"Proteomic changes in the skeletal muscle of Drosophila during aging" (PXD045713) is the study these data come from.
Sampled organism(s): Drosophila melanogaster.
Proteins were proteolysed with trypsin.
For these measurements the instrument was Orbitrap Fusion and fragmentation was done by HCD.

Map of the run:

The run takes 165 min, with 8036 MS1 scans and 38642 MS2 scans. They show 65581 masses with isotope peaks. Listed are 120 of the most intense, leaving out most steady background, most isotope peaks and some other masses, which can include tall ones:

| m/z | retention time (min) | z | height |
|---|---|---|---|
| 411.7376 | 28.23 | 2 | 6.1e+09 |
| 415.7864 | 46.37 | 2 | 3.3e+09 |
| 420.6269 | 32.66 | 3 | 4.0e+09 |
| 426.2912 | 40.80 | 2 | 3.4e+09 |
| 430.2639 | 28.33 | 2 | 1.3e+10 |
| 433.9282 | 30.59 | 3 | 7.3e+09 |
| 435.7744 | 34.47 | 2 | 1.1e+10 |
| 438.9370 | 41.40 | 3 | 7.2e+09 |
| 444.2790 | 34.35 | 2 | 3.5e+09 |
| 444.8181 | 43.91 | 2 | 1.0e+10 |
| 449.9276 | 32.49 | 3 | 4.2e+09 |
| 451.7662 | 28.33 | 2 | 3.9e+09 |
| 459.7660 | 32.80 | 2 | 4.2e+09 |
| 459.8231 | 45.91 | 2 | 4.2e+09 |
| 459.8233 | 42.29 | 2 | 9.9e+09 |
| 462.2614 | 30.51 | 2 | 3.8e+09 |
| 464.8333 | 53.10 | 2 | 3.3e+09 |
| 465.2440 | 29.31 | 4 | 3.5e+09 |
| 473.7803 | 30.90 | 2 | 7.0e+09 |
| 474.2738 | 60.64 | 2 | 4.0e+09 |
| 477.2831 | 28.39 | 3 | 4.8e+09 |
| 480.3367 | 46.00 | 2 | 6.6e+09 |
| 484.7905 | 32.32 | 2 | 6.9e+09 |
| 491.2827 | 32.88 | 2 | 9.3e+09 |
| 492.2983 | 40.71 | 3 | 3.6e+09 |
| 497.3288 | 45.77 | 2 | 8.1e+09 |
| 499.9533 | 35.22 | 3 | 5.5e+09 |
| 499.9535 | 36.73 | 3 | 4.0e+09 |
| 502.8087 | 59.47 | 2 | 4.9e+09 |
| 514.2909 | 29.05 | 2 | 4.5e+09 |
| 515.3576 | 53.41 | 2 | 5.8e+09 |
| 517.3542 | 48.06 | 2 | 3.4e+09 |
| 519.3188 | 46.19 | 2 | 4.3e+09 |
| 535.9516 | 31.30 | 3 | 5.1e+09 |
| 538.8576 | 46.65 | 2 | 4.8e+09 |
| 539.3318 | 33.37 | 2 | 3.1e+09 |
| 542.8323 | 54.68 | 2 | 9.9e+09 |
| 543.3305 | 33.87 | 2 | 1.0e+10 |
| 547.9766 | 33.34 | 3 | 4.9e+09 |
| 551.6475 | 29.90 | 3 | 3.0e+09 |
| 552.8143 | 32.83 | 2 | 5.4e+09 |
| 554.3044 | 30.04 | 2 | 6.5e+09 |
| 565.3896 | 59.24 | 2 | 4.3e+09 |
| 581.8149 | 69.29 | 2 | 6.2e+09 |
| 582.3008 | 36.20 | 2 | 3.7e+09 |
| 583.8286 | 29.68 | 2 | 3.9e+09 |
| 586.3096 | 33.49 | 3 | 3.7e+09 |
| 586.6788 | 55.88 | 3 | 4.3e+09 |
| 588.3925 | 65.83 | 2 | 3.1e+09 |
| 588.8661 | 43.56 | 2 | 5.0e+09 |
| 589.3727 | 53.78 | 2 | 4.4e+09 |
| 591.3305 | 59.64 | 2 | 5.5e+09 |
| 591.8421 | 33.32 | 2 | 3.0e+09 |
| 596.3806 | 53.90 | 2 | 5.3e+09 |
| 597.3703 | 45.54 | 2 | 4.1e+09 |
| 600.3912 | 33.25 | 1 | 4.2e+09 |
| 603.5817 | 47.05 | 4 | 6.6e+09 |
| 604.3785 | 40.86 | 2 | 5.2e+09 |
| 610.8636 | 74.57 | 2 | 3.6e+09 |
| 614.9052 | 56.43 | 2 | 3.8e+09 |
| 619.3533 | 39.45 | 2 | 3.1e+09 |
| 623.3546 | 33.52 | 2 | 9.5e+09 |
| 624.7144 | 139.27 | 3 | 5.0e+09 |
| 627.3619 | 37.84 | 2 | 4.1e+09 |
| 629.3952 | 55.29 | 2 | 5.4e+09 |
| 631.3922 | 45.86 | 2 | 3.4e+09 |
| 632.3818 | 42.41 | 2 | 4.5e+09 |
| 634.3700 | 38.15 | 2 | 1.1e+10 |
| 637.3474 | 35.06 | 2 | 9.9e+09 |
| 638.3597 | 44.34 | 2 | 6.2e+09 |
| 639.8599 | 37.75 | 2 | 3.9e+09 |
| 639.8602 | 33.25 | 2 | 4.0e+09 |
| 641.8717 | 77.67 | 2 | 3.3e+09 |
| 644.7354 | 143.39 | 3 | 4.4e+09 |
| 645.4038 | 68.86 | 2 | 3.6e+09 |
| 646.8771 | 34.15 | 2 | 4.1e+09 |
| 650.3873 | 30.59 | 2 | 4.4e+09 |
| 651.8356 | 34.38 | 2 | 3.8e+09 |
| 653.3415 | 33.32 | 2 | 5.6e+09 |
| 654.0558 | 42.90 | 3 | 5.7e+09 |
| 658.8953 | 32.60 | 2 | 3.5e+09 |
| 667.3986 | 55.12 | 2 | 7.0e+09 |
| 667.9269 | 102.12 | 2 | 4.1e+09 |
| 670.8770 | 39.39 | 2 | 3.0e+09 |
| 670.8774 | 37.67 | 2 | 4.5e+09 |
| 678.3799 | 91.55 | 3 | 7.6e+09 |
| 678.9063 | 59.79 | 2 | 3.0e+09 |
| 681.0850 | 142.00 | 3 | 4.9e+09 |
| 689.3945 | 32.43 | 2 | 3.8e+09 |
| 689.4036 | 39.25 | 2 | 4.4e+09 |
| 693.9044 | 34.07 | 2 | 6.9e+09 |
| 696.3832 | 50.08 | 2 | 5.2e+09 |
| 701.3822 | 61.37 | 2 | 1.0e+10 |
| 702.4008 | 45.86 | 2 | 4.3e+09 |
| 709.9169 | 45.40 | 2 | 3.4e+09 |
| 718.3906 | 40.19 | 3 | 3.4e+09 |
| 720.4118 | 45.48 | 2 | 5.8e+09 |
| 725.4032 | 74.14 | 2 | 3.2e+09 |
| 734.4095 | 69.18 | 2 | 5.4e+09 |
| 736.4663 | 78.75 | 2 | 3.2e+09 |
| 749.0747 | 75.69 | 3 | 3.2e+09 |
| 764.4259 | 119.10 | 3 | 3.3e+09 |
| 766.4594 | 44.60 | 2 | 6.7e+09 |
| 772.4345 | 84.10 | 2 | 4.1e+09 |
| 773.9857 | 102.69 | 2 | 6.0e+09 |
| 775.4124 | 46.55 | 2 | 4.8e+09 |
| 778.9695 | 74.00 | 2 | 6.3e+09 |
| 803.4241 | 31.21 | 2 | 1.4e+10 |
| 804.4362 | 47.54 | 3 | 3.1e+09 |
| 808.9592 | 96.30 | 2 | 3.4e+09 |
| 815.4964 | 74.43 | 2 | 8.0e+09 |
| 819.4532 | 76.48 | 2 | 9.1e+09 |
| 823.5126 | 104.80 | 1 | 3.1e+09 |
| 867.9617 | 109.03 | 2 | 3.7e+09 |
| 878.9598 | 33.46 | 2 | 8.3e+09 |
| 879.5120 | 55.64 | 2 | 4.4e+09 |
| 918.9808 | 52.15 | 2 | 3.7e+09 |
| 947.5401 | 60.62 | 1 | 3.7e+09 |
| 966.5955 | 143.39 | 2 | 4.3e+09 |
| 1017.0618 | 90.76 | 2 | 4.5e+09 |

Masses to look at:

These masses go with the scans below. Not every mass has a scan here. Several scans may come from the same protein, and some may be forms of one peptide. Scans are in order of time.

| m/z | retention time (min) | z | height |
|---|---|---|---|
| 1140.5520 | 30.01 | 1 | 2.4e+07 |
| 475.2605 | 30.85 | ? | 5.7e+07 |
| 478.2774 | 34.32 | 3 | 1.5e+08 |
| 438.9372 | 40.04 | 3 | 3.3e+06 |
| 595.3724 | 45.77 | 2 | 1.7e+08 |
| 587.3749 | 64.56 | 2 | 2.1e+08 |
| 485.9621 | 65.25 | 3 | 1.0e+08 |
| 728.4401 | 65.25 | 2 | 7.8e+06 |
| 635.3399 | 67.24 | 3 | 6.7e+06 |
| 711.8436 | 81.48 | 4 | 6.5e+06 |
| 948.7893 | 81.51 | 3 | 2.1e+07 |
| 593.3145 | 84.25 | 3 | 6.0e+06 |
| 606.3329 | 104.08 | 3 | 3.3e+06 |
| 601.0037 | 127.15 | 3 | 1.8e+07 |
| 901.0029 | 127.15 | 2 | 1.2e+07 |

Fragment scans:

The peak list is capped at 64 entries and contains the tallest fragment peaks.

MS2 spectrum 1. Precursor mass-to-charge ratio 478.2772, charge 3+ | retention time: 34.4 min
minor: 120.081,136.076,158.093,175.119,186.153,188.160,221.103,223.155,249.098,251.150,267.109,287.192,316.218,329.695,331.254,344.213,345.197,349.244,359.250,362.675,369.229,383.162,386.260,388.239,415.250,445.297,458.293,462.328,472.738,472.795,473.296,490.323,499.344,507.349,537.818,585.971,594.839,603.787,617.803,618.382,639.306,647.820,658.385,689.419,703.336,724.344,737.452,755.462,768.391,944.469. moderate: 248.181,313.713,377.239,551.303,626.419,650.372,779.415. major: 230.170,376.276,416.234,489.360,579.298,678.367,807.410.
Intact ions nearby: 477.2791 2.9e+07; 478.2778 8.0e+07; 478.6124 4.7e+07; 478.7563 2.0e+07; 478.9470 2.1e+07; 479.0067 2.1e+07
Ion assignments:
m/z 136.08: imm. Y
m/z 223.16: int HL-CO
m/z 230.17: cleaved tag
m/z 251.15: int HL
m/z 287.19: b1
m/z 313.71: y3 2+
m/z 359.25: y1-NH3
m/z 376.28: y1
m/z 472.74: b6 2+
m/z 489.36: y2
m/z 551.30: a3
m/z 579.30: b3
m/z 626.42: y3
m/z 779.42: a5
m/z 807.41: b5
m/z 944.47: b6
Suggested sequence: [TMT6plex]-GYELDHLK[TMT6plex]
P(correct): 0.60
Alternative assignments: something else (0.40)
Protein: Adenosine deaminase (Adgf-C, Q9VFS0), if the peptide is right

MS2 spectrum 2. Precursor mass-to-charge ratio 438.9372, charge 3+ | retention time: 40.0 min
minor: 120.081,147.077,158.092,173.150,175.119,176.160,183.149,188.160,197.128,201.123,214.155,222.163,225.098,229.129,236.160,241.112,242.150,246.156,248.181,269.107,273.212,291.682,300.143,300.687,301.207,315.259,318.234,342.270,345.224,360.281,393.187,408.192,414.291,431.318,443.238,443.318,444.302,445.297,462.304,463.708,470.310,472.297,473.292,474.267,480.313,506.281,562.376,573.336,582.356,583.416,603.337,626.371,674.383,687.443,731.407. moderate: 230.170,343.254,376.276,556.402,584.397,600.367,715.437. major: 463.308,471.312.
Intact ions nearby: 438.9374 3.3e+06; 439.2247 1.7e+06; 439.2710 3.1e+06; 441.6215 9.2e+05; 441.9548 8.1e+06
Ion assignments:
m/z 214.16: int QI-CO
m/z 225.10: int HS
m/z 230.17: cleaved tag
m/z 241.11: int MH-CO
m/z 242.15: int QI
m/z 269.11: int MH
m/z 291.68: y3-H2O 2+
m/z 300.69: y3 2+
m/z 315.26: a1
m/z 343.25: b1
m/z 376.28: y1
m/z 443.32: a2
m/z 445.30: y2-H2O
m/z 463.31: y2
m/z 471.31: b2
m/z 556.40: a3
m/z 582.36: y3-H2O
m/z 584.40: b3
m/z 600.37: y3
m/z 687.44: a4
m/z 715.44: b4
m/z 731.41: y4
Suggested sequence: [TMT6plex]-IQIMHSK[TMT6plex]
P(correct): 0.99
Alternative assignments: nothing close
Protein: Spermine synthase, isoform D (Sms, X2JGL7)

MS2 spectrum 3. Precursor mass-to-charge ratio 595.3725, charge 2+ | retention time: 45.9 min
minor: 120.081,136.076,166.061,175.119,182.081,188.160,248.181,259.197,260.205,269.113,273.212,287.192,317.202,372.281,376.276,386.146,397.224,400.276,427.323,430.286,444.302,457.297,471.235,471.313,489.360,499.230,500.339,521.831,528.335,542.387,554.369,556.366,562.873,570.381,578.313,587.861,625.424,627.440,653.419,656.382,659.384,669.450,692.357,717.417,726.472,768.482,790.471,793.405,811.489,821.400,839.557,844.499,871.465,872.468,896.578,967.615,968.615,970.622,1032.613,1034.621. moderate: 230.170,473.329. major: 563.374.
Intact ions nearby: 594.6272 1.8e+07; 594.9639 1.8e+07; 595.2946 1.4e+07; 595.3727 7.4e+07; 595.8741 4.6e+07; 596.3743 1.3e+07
Ion assignments:
m/z 230.17: cleaved tag
m/z 259.20: a1
m/z 287.19: b1
m/z 372.28: a2
m/z 376.28: y1
m/z 400.28: b2
m/z 457.30: b3
m/z 473.33: y2
m/z 542.39: a4
m/z 556.37: y3-CH4SO
m/z 563.37: parent-CH4SO 2+
m/z 570.38: b4
m/z 653.42: b5-CH4SO
m/z 669.45: y4-CH4SO
m/z 717.42: b5
m/z 726.47: y5-CH4SO
m/z 790.47: y5
m/z 839.56: y6-CH4SO
Suggested sequence: [TMT6plex]-GIGLM[Oxidation]PK[TMT6plex]
P(correct): 0.98
Alternative assignments: nothing close
Protein: Coronin (coro, A0A0B4KEJ7)

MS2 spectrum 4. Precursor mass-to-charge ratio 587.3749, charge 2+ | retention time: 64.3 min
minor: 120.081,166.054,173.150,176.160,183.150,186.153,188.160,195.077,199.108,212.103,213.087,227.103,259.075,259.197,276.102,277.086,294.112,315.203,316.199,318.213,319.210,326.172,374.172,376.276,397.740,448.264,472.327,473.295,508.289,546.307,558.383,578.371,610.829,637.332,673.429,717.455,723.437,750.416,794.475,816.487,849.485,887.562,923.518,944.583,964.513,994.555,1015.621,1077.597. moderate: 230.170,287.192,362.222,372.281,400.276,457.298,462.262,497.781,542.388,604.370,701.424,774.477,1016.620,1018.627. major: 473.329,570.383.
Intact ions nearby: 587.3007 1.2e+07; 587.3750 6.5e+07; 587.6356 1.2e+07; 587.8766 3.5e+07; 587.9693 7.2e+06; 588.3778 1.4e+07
Relative to scan 3, the neutral mass is about 16.00 Da lighter. The peaks in common include that scan's b1, b2, b3, b4, y1 and y2. Shifted by that mass: scan 3's b5 to 701.42, y5 to 774.48.
Ion assignments:
m/z 230.17: cleaved tag
m/z 259.20: a1
m/z 287.19: b1
m/z 372.28: a2
m/z 376.28: y1
m/z 400.28: b2
m/z 457.30: b3
m/z 473.33: y2
m/z 542.39: a4
m/z 570.38: b4
m/z 578.37: parent-H2O 2+
m/z 604.37: y3
m/z 673.43: a5
m/z 701.42: b5
m/z 717.46: y4
m/z 774.48: y5
m/z 887.56: y6
Suggested sequence: [TMT6plex]-GIGLMPK[TMT6plex]
P(correct): 0.99
Alternative assignments: nothing close
Protein: Coronin (coro, A0A0B4KEJ7)

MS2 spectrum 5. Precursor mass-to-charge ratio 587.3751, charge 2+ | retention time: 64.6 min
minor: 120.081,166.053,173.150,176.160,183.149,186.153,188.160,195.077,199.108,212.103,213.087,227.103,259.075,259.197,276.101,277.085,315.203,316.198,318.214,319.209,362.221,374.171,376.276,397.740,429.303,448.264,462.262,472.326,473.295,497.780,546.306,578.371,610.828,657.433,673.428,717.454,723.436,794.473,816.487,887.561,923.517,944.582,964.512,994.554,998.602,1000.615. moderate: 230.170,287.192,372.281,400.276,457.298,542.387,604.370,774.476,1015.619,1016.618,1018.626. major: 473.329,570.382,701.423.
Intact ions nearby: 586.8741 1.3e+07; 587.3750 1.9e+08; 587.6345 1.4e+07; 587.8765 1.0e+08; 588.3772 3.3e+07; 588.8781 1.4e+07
The same precursor as scan 4 and at about the same time. Recurring here: scan 4's b4, b5, y1, y2, y3, y4, y5 and y6.
Ion assignments:
m/z 230.17: cleaved tag
m/z 259.20: a1
m/z 287.19: b1
m/z 372.28: a2
m/z 376.28: y1
m/z 400.28: b2
m/z 429.30: a3
m/z 457.30: b3
m/z 473.33: y2
m/z 542.39: a4
m/z 570.38: b4
m/z 578.37: parent-H2O 2+
m/z 604.37: y3
m/z 673.43: a5
m/z 701.42: b5
m/z 717.45: y4
m/z 774.48: y5
m/z 887.56: y6
Suggested sequence: [TMT6plex]-GIGLMPK[TMT6plex]
P(correct): 0.99
Alternative assignments: nothing close
Protein: Coronin (coro, A0A0B4KEJ7)

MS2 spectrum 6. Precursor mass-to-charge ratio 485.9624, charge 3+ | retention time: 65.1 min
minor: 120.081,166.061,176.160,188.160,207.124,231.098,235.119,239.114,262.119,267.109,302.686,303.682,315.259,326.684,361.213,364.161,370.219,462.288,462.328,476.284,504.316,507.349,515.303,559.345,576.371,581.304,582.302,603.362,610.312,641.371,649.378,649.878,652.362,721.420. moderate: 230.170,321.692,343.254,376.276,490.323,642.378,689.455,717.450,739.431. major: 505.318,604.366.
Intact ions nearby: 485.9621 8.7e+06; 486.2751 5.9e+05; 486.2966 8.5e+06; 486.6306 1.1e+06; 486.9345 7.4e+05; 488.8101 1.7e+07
Ion assignments:
m/z 120.08: imm. F
m/z 207.12: int PH-CO
m/z 230.17: cleaved tag
m/z 235.12: int PH
m/z 239.11: int HE-CO
m/z 262.12: int FN
m/z 267.11: int HE
m/z 315.26: a1
m/z 321.69: y3 2+
m/z 343.25: b1
m/z 361.21: y4-H2O 2+
m/z 364.16: int PHE
m/z 370.22: y4 2+
m/z 376.28: y1
m/z 462.33: a2
m/z 476.28: b6 2+
m/z 490.32: b2
m/z 505.32: y2
m/z 576.37: a3
m/z 604.37: b3
m/z 642.38: y3
m/z 689.46: a4
m/z 717.45: b4
m/z 721.42: y4-H2O
m/z 739.43: y4
Suggested sequence: [TMT6plex]-LFNLPHEK[TMT6plex]
P(correct): 0.99
Alternative assignments: nothing close
Protein: ATP-binding cassette sub-family F member 1 (Dmel\CG1703, Q9VYW4)

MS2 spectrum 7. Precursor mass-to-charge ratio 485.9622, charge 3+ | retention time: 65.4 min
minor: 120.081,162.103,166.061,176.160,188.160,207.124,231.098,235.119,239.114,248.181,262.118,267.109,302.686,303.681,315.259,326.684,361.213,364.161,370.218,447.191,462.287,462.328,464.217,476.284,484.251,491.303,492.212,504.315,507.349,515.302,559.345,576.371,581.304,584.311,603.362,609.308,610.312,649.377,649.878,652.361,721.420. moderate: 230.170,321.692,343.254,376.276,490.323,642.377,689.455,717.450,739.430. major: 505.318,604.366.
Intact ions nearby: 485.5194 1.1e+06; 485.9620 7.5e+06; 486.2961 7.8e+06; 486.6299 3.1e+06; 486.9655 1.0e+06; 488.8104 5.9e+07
Same precursor as scan 6 and at about the same time. The peaks in common include scan 6's b4, b6 2+, y1, y2, y3, y3 2+, y4 and y4 2+.
Ion assignments:
m/z 120.08: imm. F
m/z 207.12: int PH-CO
m/z 230.17: cleaved tag
m/z 235.12: int PH
m/z 239.11: int HE-CO
m/z 262.12: int FN
m/z 267.11: int HE
m/z 315.26: a1
m/z 321.69: y3 2+
m/z 343.25: b1
m/z 361.21: y4-H2O 2+
m/z 364.16: int PHE
m/z 370.22: y4 2+
m/z 376.28: y1
m/z 462.33: a2
m/z 476.28: b6 2+
m/z 490.32: b2
m/z 505.32: y2
m/z 576.37: a3
m/z 604.37: b3
m/z 642.38: y3
m/z 689.46: a4
m/z 717.45: b4
m/z 721.42: y4-H2O
m/z 739.43: y4
Suggested sequence: [TMT6plex]-LFNLPHEK[TMT6plex]
P(correct): 0.99
Alternative assignments: nothing close
Protein: ATP-binding cassette sub-family F member 1 (Dmel\CG1703, Q9VYW4)

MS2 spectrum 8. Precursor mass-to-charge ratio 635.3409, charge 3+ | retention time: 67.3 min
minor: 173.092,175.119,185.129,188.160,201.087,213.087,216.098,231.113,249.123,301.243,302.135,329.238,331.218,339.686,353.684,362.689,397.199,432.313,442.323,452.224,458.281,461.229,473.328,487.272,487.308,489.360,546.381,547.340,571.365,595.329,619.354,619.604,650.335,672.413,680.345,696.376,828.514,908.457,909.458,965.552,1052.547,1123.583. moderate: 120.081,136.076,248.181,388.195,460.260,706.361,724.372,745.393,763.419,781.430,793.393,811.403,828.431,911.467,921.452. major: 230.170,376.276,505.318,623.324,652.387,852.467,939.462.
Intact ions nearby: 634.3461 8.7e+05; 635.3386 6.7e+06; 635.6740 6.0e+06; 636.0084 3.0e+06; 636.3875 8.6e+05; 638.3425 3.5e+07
Ion assignments:
m/z 120.08: imm. F
m/z 136.08: imm. Y
m/z 173.09: int AE-CO
m/z 185.13: int IA
m/z 201.09: int AE
m/z 216.10: int SQ
m/z 230.17: cleaved tag
m/z 331.22: b1
m/z 376.28: y1
m/z 460.26: b2
m/z 487.31: y2-H2O
m/z 505.32: y2
m/z 595.33: a3
m/z 623.32: b3
m/z 652.39: y3
m/z 696.38: a4
m/z 706.36: b4-H2O
m/z 724.37: b4
m/z 763.42: y4-H2O
m/z 781.43: y4
m/z 793.39: b5-H2O
m/z 811.40: b5
m/z 852.47: y5
m/z 911.47: a6
m/z 921.45: b6-H2O
m/z 939.46: b6
m/z 965.55: y6
m/z 1052.55: b7
m/z 1123.58: b8
Suggested sequence: [TMT6plex]-TEYTSQIAEFEK[TMT6plex]
P(correct): 0.99
Alternative assignments: nothing close
Protein: Structural maintenance of chromosomes protein (SMC3, Q24098)

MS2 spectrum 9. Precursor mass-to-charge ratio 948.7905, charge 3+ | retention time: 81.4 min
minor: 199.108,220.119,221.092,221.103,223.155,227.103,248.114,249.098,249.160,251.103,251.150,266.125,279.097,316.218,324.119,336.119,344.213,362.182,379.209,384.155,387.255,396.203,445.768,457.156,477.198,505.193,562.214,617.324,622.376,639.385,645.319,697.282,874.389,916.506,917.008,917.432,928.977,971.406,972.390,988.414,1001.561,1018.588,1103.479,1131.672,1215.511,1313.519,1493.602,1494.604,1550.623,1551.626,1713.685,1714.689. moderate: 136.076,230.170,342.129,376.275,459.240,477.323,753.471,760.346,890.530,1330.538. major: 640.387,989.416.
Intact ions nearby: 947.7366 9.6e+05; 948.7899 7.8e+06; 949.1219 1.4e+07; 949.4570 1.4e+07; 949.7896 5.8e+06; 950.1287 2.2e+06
Ion assignments:
m/z 136.08: imm. Y
m/z 199.11: int PE-CO
m/z 221.09: int YG
m/z 223.16: int HI-CO
m/z 227.10: int PE
m/z 230.17: cleaved tag
m/z 251.10: int DY-CO
m/z 251.15: int HI
m/z 266.13: int QH
m/z 279.10: int DY
m/z 316.22: a1
m/z 324.12: int DPE-H2O
m/z 336.12: int DYG
m/z 342.13: int DPE
m/z 344.21: b1
m/z 376.28: y1
m/z 379.21: int LQH
m/z 384.16: int YGY
m/z 445.77: y5 2+
m/z 457.16: int DPED
m/z 459.24: b2
m/z 477.32: y2
m/z 505.19: int PEDY
m/z 562.21: int PEDYG
m/z 617.32: a3
m/z 622.38: y3-H2O
m/z 640.39: y3
m/z 645.32: b3
m/z 753.47: y4
m/z 760.35: b4
m/z 874.39: b5
m/z 890.53: y5
m/z 971.41: b6-H2O
m/z 972.39: b6-NH3
m/z 989.42: b6
m/z 1001.56: y6-NH3
m/z 1018.59: y6
m/z 1131.67: y7
m/z 1215.51: b8
m/z 1313.52: b9-NH3
m/z 1330.54: b9
m/z 1493.60: b10
m/z 1494.60: b10 13C
m/z 1550.62: b11
m/z 1551.63: b11 13C
m/z 1713.69: b12
m/z 1714.69: b12 13C
Suggested sequence: [TMT6plex]-NDWDNDPEDYGYLQHIYTK[TMT6plex]
P(correct): 0.99
Alternative assignments: nothing close
Protein: alpha-glucosidase (Mal-A5, Q5U124)

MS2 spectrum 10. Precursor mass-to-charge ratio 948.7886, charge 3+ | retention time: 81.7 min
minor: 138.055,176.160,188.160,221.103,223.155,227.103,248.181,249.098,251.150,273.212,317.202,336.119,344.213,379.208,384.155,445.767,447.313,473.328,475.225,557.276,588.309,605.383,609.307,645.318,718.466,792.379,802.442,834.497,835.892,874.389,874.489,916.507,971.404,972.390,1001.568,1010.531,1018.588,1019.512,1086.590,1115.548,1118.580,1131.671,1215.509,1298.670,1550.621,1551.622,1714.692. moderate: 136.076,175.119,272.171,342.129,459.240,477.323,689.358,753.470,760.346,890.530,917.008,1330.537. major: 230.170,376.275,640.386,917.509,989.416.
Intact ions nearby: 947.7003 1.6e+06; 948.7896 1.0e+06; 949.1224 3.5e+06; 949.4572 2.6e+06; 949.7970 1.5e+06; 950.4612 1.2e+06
The same precursor as scan 9 and at about the same time. The peaks in common include scan 9's y1, y2, y3, y4, y5, y5 2+, y6 and y7.
Ion assignments:
m/z 136.08: imm. Y
m/z 223.16: int HI-CO
m/z 227.10: int PE
m/z 230.17: cleaved tag
m/z 251.15: int HI
m/z 336.12: int DYG
m/z 342.13: int DPE
m/z 344.21: b1
m/z 376.28: y1
m/z 379.21: int LQH
m/z 384.16: int YGY
m/z 445.77: y5 2+
m/z 459.24: b2
m/z 477.32: y2
m/z 640.39: y3
m/z 645.32: b3
m/z 753.47: y4
m/z 760.35: b4
m/z 874.39: b5
m/z 890.53: y5
m/z 971.40: b6-H2O
m/z 972.39: b6-NH3
m/z 989.42: b6
m/z 1001.57: y6-NH3
m/z 1018.59: y6
m/z 1131.67: y7
m/z 1215.51: b8
m/z 1330.54: b9
m/z 1550.62: b11
m/z 1551.62: b11 13C
Suggested sequence: [TMT6plex]-NDWDNDPEDYGYLQHIYTK[TMT6plex]
P(correct): 0.99
Alternative assignments: nothing close
Protein: alpha-glucosidase (Mal-A5, Q5U124)

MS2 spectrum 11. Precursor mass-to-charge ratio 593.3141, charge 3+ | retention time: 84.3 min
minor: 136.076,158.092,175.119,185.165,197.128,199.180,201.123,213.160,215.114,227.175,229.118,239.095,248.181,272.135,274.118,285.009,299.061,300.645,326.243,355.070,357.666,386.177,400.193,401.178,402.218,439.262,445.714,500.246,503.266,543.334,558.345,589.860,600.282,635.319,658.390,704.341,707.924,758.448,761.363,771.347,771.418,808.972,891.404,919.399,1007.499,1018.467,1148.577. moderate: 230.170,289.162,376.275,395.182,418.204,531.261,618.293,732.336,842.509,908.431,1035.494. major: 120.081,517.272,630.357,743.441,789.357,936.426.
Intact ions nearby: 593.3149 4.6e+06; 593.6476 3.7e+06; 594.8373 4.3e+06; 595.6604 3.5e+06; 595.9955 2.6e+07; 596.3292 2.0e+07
Ion assignments:
m/z 120.08: imm. F
m/z 158.09: y1-NH3
m/z 175.12: y1
m/z 185.17: int VL-CO
m/z 199.18: int LL-CO
m/z 201.12: int VE-CO
m/z 213.16: int VL
m/z 215.11: y2-NH3
m/z 227.18: int LL
m/z 229.12: int VE
m/z 230.17: cleaved tag
m/z 272.14: y3-NH3
m/z 289.16: y3
m/z 326.24: int VLL
m/z 400.19: y4-H2O
m/z 401.18: y4-NH3
m/z 402.22: b2
m/z 418.20: y4
m/z 500.25: y5-NH3
m/z 503.27: a3
m/z 517.27: y5
m/z 531.26: b3
m/z 600.28: b4-H2O
m/z 618.29: b4
m/z 630.36: y6
m/z 704.34: a5
m/z 732.34: b5
m/z 743.44: y7
m/z 761.36: a6
m/z 771.35: b6-H2O
m/z 789.36: b6
m/z 842.51: y8
m/z 908.43: a7
m/z 919.40: b7-NH3
m/z 936.43: b7
m/z 1007.50: a8
m/z 1018.47: b8-NH3
m/z 1035.49: b8
m/z 1148.58: b9
Suggested sequence: [TMT6plex]-GDESNGFVLLVEGGR
P(correct): 0.99
Alternative assignments: nothing close
Protein: Alkaline phosphatase 4 (Alp4, Q24238)

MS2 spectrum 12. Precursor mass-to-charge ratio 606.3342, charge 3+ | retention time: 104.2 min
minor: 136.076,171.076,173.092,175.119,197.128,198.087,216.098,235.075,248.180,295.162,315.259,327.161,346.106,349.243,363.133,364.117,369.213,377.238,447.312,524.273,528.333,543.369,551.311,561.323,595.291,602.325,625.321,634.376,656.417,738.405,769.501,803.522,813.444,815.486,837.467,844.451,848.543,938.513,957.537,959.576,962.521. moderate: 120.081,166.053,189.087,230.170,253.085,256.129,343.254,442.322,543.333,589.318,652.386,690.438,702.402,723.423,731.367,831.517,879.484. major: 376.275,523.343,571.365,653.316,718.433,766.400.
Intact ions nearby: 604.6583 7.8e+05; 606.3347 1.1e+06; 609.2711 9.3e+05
Ion assignments:
m/z 120.08: imm. F
m/z 230.17: cleaved tag
m/z 349.24: a1
m/z 376.28: y1
m/z 377.24: b1
m/z 523.34: y2
m/z 524.27: b2
m/z 589.32: b3-CH4SO
m/z 625.32: a3
m/z 634.38: y3-H2O
m/z 652.39: y3
m/z 653.32: b3
m/z 702.40: b4-CH4SO
m/z 723.42: y4
m/z 738.41: a4
m/z 766.40: b4
m/z 815.49: b5-CH4SO
m/z 837.47: y5
m/z 879.48: b5
m/z 938.51: y6
m/z 962.52: b6-H2O
Suggested sequence: [TMT6plex]-FM[Oxidation]ELLTNAEFK[TMT6plex]
P(correct): 0.99
Alternative assignments: nothing close
Protein: LanC-like protein 3 homolog (CG2061, Q9Y0Y7)

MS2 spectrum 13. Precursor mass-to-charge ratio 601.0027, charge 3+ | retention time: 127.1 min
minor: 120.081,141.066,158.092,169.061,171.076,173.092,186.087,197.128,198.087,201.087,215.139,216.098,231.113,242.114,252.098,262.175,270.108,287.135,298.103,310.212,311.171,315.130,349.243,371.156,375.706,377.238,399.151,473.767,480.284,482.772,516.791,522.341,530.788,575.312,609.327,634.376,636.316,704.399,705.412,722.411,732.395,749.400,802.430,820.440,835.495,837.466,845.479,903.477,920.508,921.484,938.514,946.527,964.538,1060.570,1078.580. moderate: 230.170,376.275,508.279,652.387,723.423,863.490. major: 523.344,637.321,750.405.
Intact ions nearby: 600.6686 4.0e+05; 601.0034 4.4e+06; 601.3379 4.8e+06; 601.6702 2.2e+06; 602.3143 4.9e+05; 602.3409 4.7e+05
Relative to scan 12, this peptide measures about 15.99 Da lighter. Shared peaks include that scan's b1, y1, y2, y3, y4, y5 and y6. Shifted by that mass: that scan's b2 to 508.28, b3 to 637.32, b4 to 750.41, b5 to 863.49.
Ion assignments:
m/z 120.08: imm. F
m/z 158.09: int NA-CO
m/z 173.09: int AE-CO
m/z 186.09: int NA
m/z 197.13: int LT-H2O
m/z 198.09: int TN-H2O
m/z 201.09: int AE
m/z 215.14: int LT
m/z 216.10: int TN
m/z 230.17: cleaved tag
m/z 262.18: y2 2+
m/z 287.14: int TNA
m/z 315.13: int NAE
m/z 349.24: a1
m/z 376.28: y1
m/z 377.24: b1
m/z 480.28: a2
m/z 508.28: b2
m/z 523.34: y2
m/z 609.33: a3
m/z 634.38: y3-H2O
m/z 637.32: b3
m/z 652.39: y3
m/z 705.41: y4-H2O
m/z 722.41: a4
m/z 723.42: y4
m/z 732.40: b4-H2O
m/z 750.41: b4
m/z 820.44: y5-NH3
m/z 835.50: a5
m/z 837.47: y5
m/z 845.48: b5-H2O
m/z 863.49: b5
m/z 920.51: y6-H2O
m/z 921.48: y6-NH3
m/z 938.51: y6
m/z 946.53: b6-H2O
m/z 964.54: b6
m/z 1060.57: b7-H2O
m/z 1078.58: b7
Suggested sequence: [TMT6plex]-FMELLTNAEFK[TMT6plex]
P(correct): 0.99
Alternative assignments: nothing close
Protein: LanC-like protein 3 homolog (CG2061, Q9Y0Y7)

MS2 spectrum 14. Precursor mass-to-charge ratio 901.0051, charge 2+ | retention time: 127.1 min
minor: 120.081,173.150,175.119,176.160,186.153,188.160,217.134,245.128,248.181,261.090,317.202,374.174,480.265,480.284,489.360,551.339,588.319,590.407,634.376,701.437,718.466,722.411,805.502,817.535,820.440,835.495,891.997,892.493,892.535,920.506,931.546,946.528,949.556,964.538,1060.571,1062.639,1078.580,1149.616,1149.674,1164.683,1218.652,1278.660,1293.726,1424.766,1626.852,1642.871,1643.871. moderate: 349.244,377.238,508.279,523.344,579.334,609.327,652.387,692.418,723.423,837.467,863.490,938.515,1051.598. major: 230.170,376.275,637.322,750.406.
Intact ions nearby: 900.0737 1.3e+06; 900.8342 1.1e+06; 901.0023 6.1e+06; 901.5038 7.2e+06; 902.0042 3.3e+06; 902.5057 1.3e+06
The same neutral mass as scan 13, in a different charge state and at about the same time. Shared peaks include that scan's b6, b7, y1, y2, y3, y4, y5 and y6.
Ion assignments:
m/z 120.08: imm. F
m/z 230.17: cleaved tag
m/z 261.09: int ME
m/z 349.24: a1
m/z 374.17: int MEL
m/z 376.28: y1
m/z 377.24: b1
m/z 480.28: a2
m/z 508.28: b2
m/z 523.34: y2
m/z 609.33: a3
m/z 634.38: y3-H2O
m/z 637.32: b3
m/z 652.39: y3
m/z 722.41: a4
m/z 723.42: y4
m/z 750.41: b4
m/z 820.44: y5-NH3
m/z 835.50: a5
m/z 837.47: y5
m/z 863.49: b5
m/z 892.00: parent-H2O 2+
m/z 892.49: parent-NH3 2+
m/z 920.51: y6-H2O
m/z 938.52: y6
m/z 946.53: b6-H2O
m/z 964.54: b6
m/z 1051.60: y7
m/z 1060.57: b7-H2O
m/z 1078.58: b7
m/z 1149.62: b8
m/z 1164.68: y8
m/z 1278.66: b9
m/z 1293.73: y9
m/z 1424.77: y10
Suggested sequence: [TMT6plex]-FMELLTNAEFK[TMT6plex]
P(correct): 0.99
Alternative assignments: nothing close
Protein: LanC-like protein 3 homolog (CG2061, Q9Y0Y7)

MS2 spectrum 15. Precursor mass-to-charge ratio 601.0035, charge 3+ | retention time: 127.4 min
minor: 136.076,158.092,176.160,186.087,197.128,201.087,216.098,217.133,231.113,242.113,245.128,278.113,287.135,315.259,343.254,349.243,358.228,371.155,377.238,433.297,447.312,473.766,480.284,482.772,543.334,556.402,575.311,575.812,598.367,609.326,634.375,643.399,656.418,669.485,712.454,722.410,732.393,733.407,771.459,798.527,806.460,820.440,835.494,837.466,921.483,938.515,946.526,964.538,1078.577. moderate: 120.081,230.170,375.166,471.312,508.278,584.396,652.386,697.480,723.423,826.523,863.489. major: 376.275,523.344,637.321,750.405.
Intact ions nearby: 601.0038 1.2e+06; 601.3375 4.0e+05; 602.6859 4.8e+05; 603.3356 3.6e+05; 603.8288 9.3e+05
The same precursor as scan 13 and at about the same time. Shared peaks include scan 13's b6, b7, y1, y2, y3, y4, y5 and y6.
Ion assignments:
m/z 120.08: imm. F
m/z 158.09: int NA-CO
m/z 186.09: int NA
m/z 201.09: int AE
m/z 216.10: int TN
m/z 230.17: cleaved tag
m/z 287.14: int TNA
m/z 349.24: a1
m/z 376.28: y1
m/z 377.24: b1
m/z 480.28: a2
m/z 508.28: b2
m/z 523.34: y2
m/z 609.33: a3
m/z 634.38: y3-H2O
m/z 637.32: b3
m/z 652.39: y3
m/z 722.41: a4
m/z 723.42: y4
m/z 732.39: b4-H2O
m/z 750.41: b4
m/z 820.44: y5-NH3
m/z 835.49: a5
m/z 837.47: y5
m/z 863.49: b5
m/z 921.48: y6-NH3
m/z 938.52: y6
m/z 946.53: b6-H2O
m/z 964.54: b6
m/z 1078.58: b7
Suggested sequence: [TMT6plex]-FMELLTNAEFK[TMT6plex]
P(correct): 0.99
Alternative assignments: nothing close
Protein: LanC-like protein 3 homolog (CG2061, Q9Y0Y7)

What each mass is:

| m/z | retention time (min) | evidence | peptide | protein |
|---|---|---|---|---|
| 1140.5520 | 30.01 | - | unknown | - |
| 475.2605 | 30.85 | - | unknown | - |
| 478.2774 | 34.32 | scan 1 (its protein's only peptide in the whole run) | [TMT6plex]-GYELDHLK[TMT6plex] (uncertain) | Adgf-C, if the peptide is right (rests on one peptide) |
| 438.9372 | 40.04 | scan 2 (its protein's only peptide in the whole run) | [TMT6plex]-IQIMHSK[TMT6plex] | Sms (rests on one peptide) |
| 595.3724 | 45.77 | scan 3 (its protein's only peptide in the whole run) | [TMT6plex]-GIGLM[Oxidation]PK[TMT6plex] | coro (rests on one peptide) |
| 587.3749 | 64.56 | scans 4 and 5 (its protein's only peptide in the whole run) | [TMT6plex]-GIGLMPK[TMT6plex] | coro (rests on one peptide) |
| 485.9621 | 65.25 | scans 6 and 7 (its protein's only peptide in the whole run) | [TMT6plex]-LFNLPHEK[TMT6plex] | ATP-binding cassette sub-family F member 1 (Q9VYW4) (rests on one peptide) |
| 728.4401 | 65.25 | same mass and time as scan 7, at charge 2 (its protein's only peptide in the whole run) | [TMT6plex]-LFNLPHEK[TMT6plex] | ATP-binding cassette sub-family F member 1 (Q9VYW4) (rests on one peptide) |
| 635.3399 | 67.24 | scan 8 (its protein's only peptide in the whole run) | [TMT6plex]-TEYTSQIAEFEK[TMT6plex] | SMC3 (rests on one peptide) |
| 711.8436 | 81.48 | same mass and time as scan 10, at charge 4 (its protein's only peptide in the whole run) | [TMT6plex]-NDWDNDPEDYGYLQHIYTK[TMT6plex] | Mal-A5 (rests on one peptide) |
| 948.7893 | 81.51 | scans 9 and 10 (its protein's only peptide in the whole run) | [TMT6plex]-NDWDNDPEDYGYLQHIYTK[TMT6plex] | Mal-A5 (rests on one peptide) |
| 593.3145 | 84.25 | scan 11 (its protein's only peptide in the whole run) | [TMT6plex]-GDESNGFVLLVEGGR | Alp4 (rests on one peptide) |
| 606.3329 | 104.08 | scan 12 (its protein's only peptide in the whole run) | [TMT6plex]-FM[Oxidation]ELLTNAEFK[TMT6plex] | CG2061 (rests on one peptide) |
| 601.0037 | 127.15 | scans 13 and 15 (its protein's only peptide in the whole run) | [TMT6plex]-FMELLTNAEFK[TMT6plex] | CG2061 (rests on one peptide) |
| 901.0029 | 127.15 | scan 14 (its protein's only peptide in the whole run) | [TMT6plex]-FMELLTNAEFK[TMT6plex] | CG2061 (rests on one peptide) |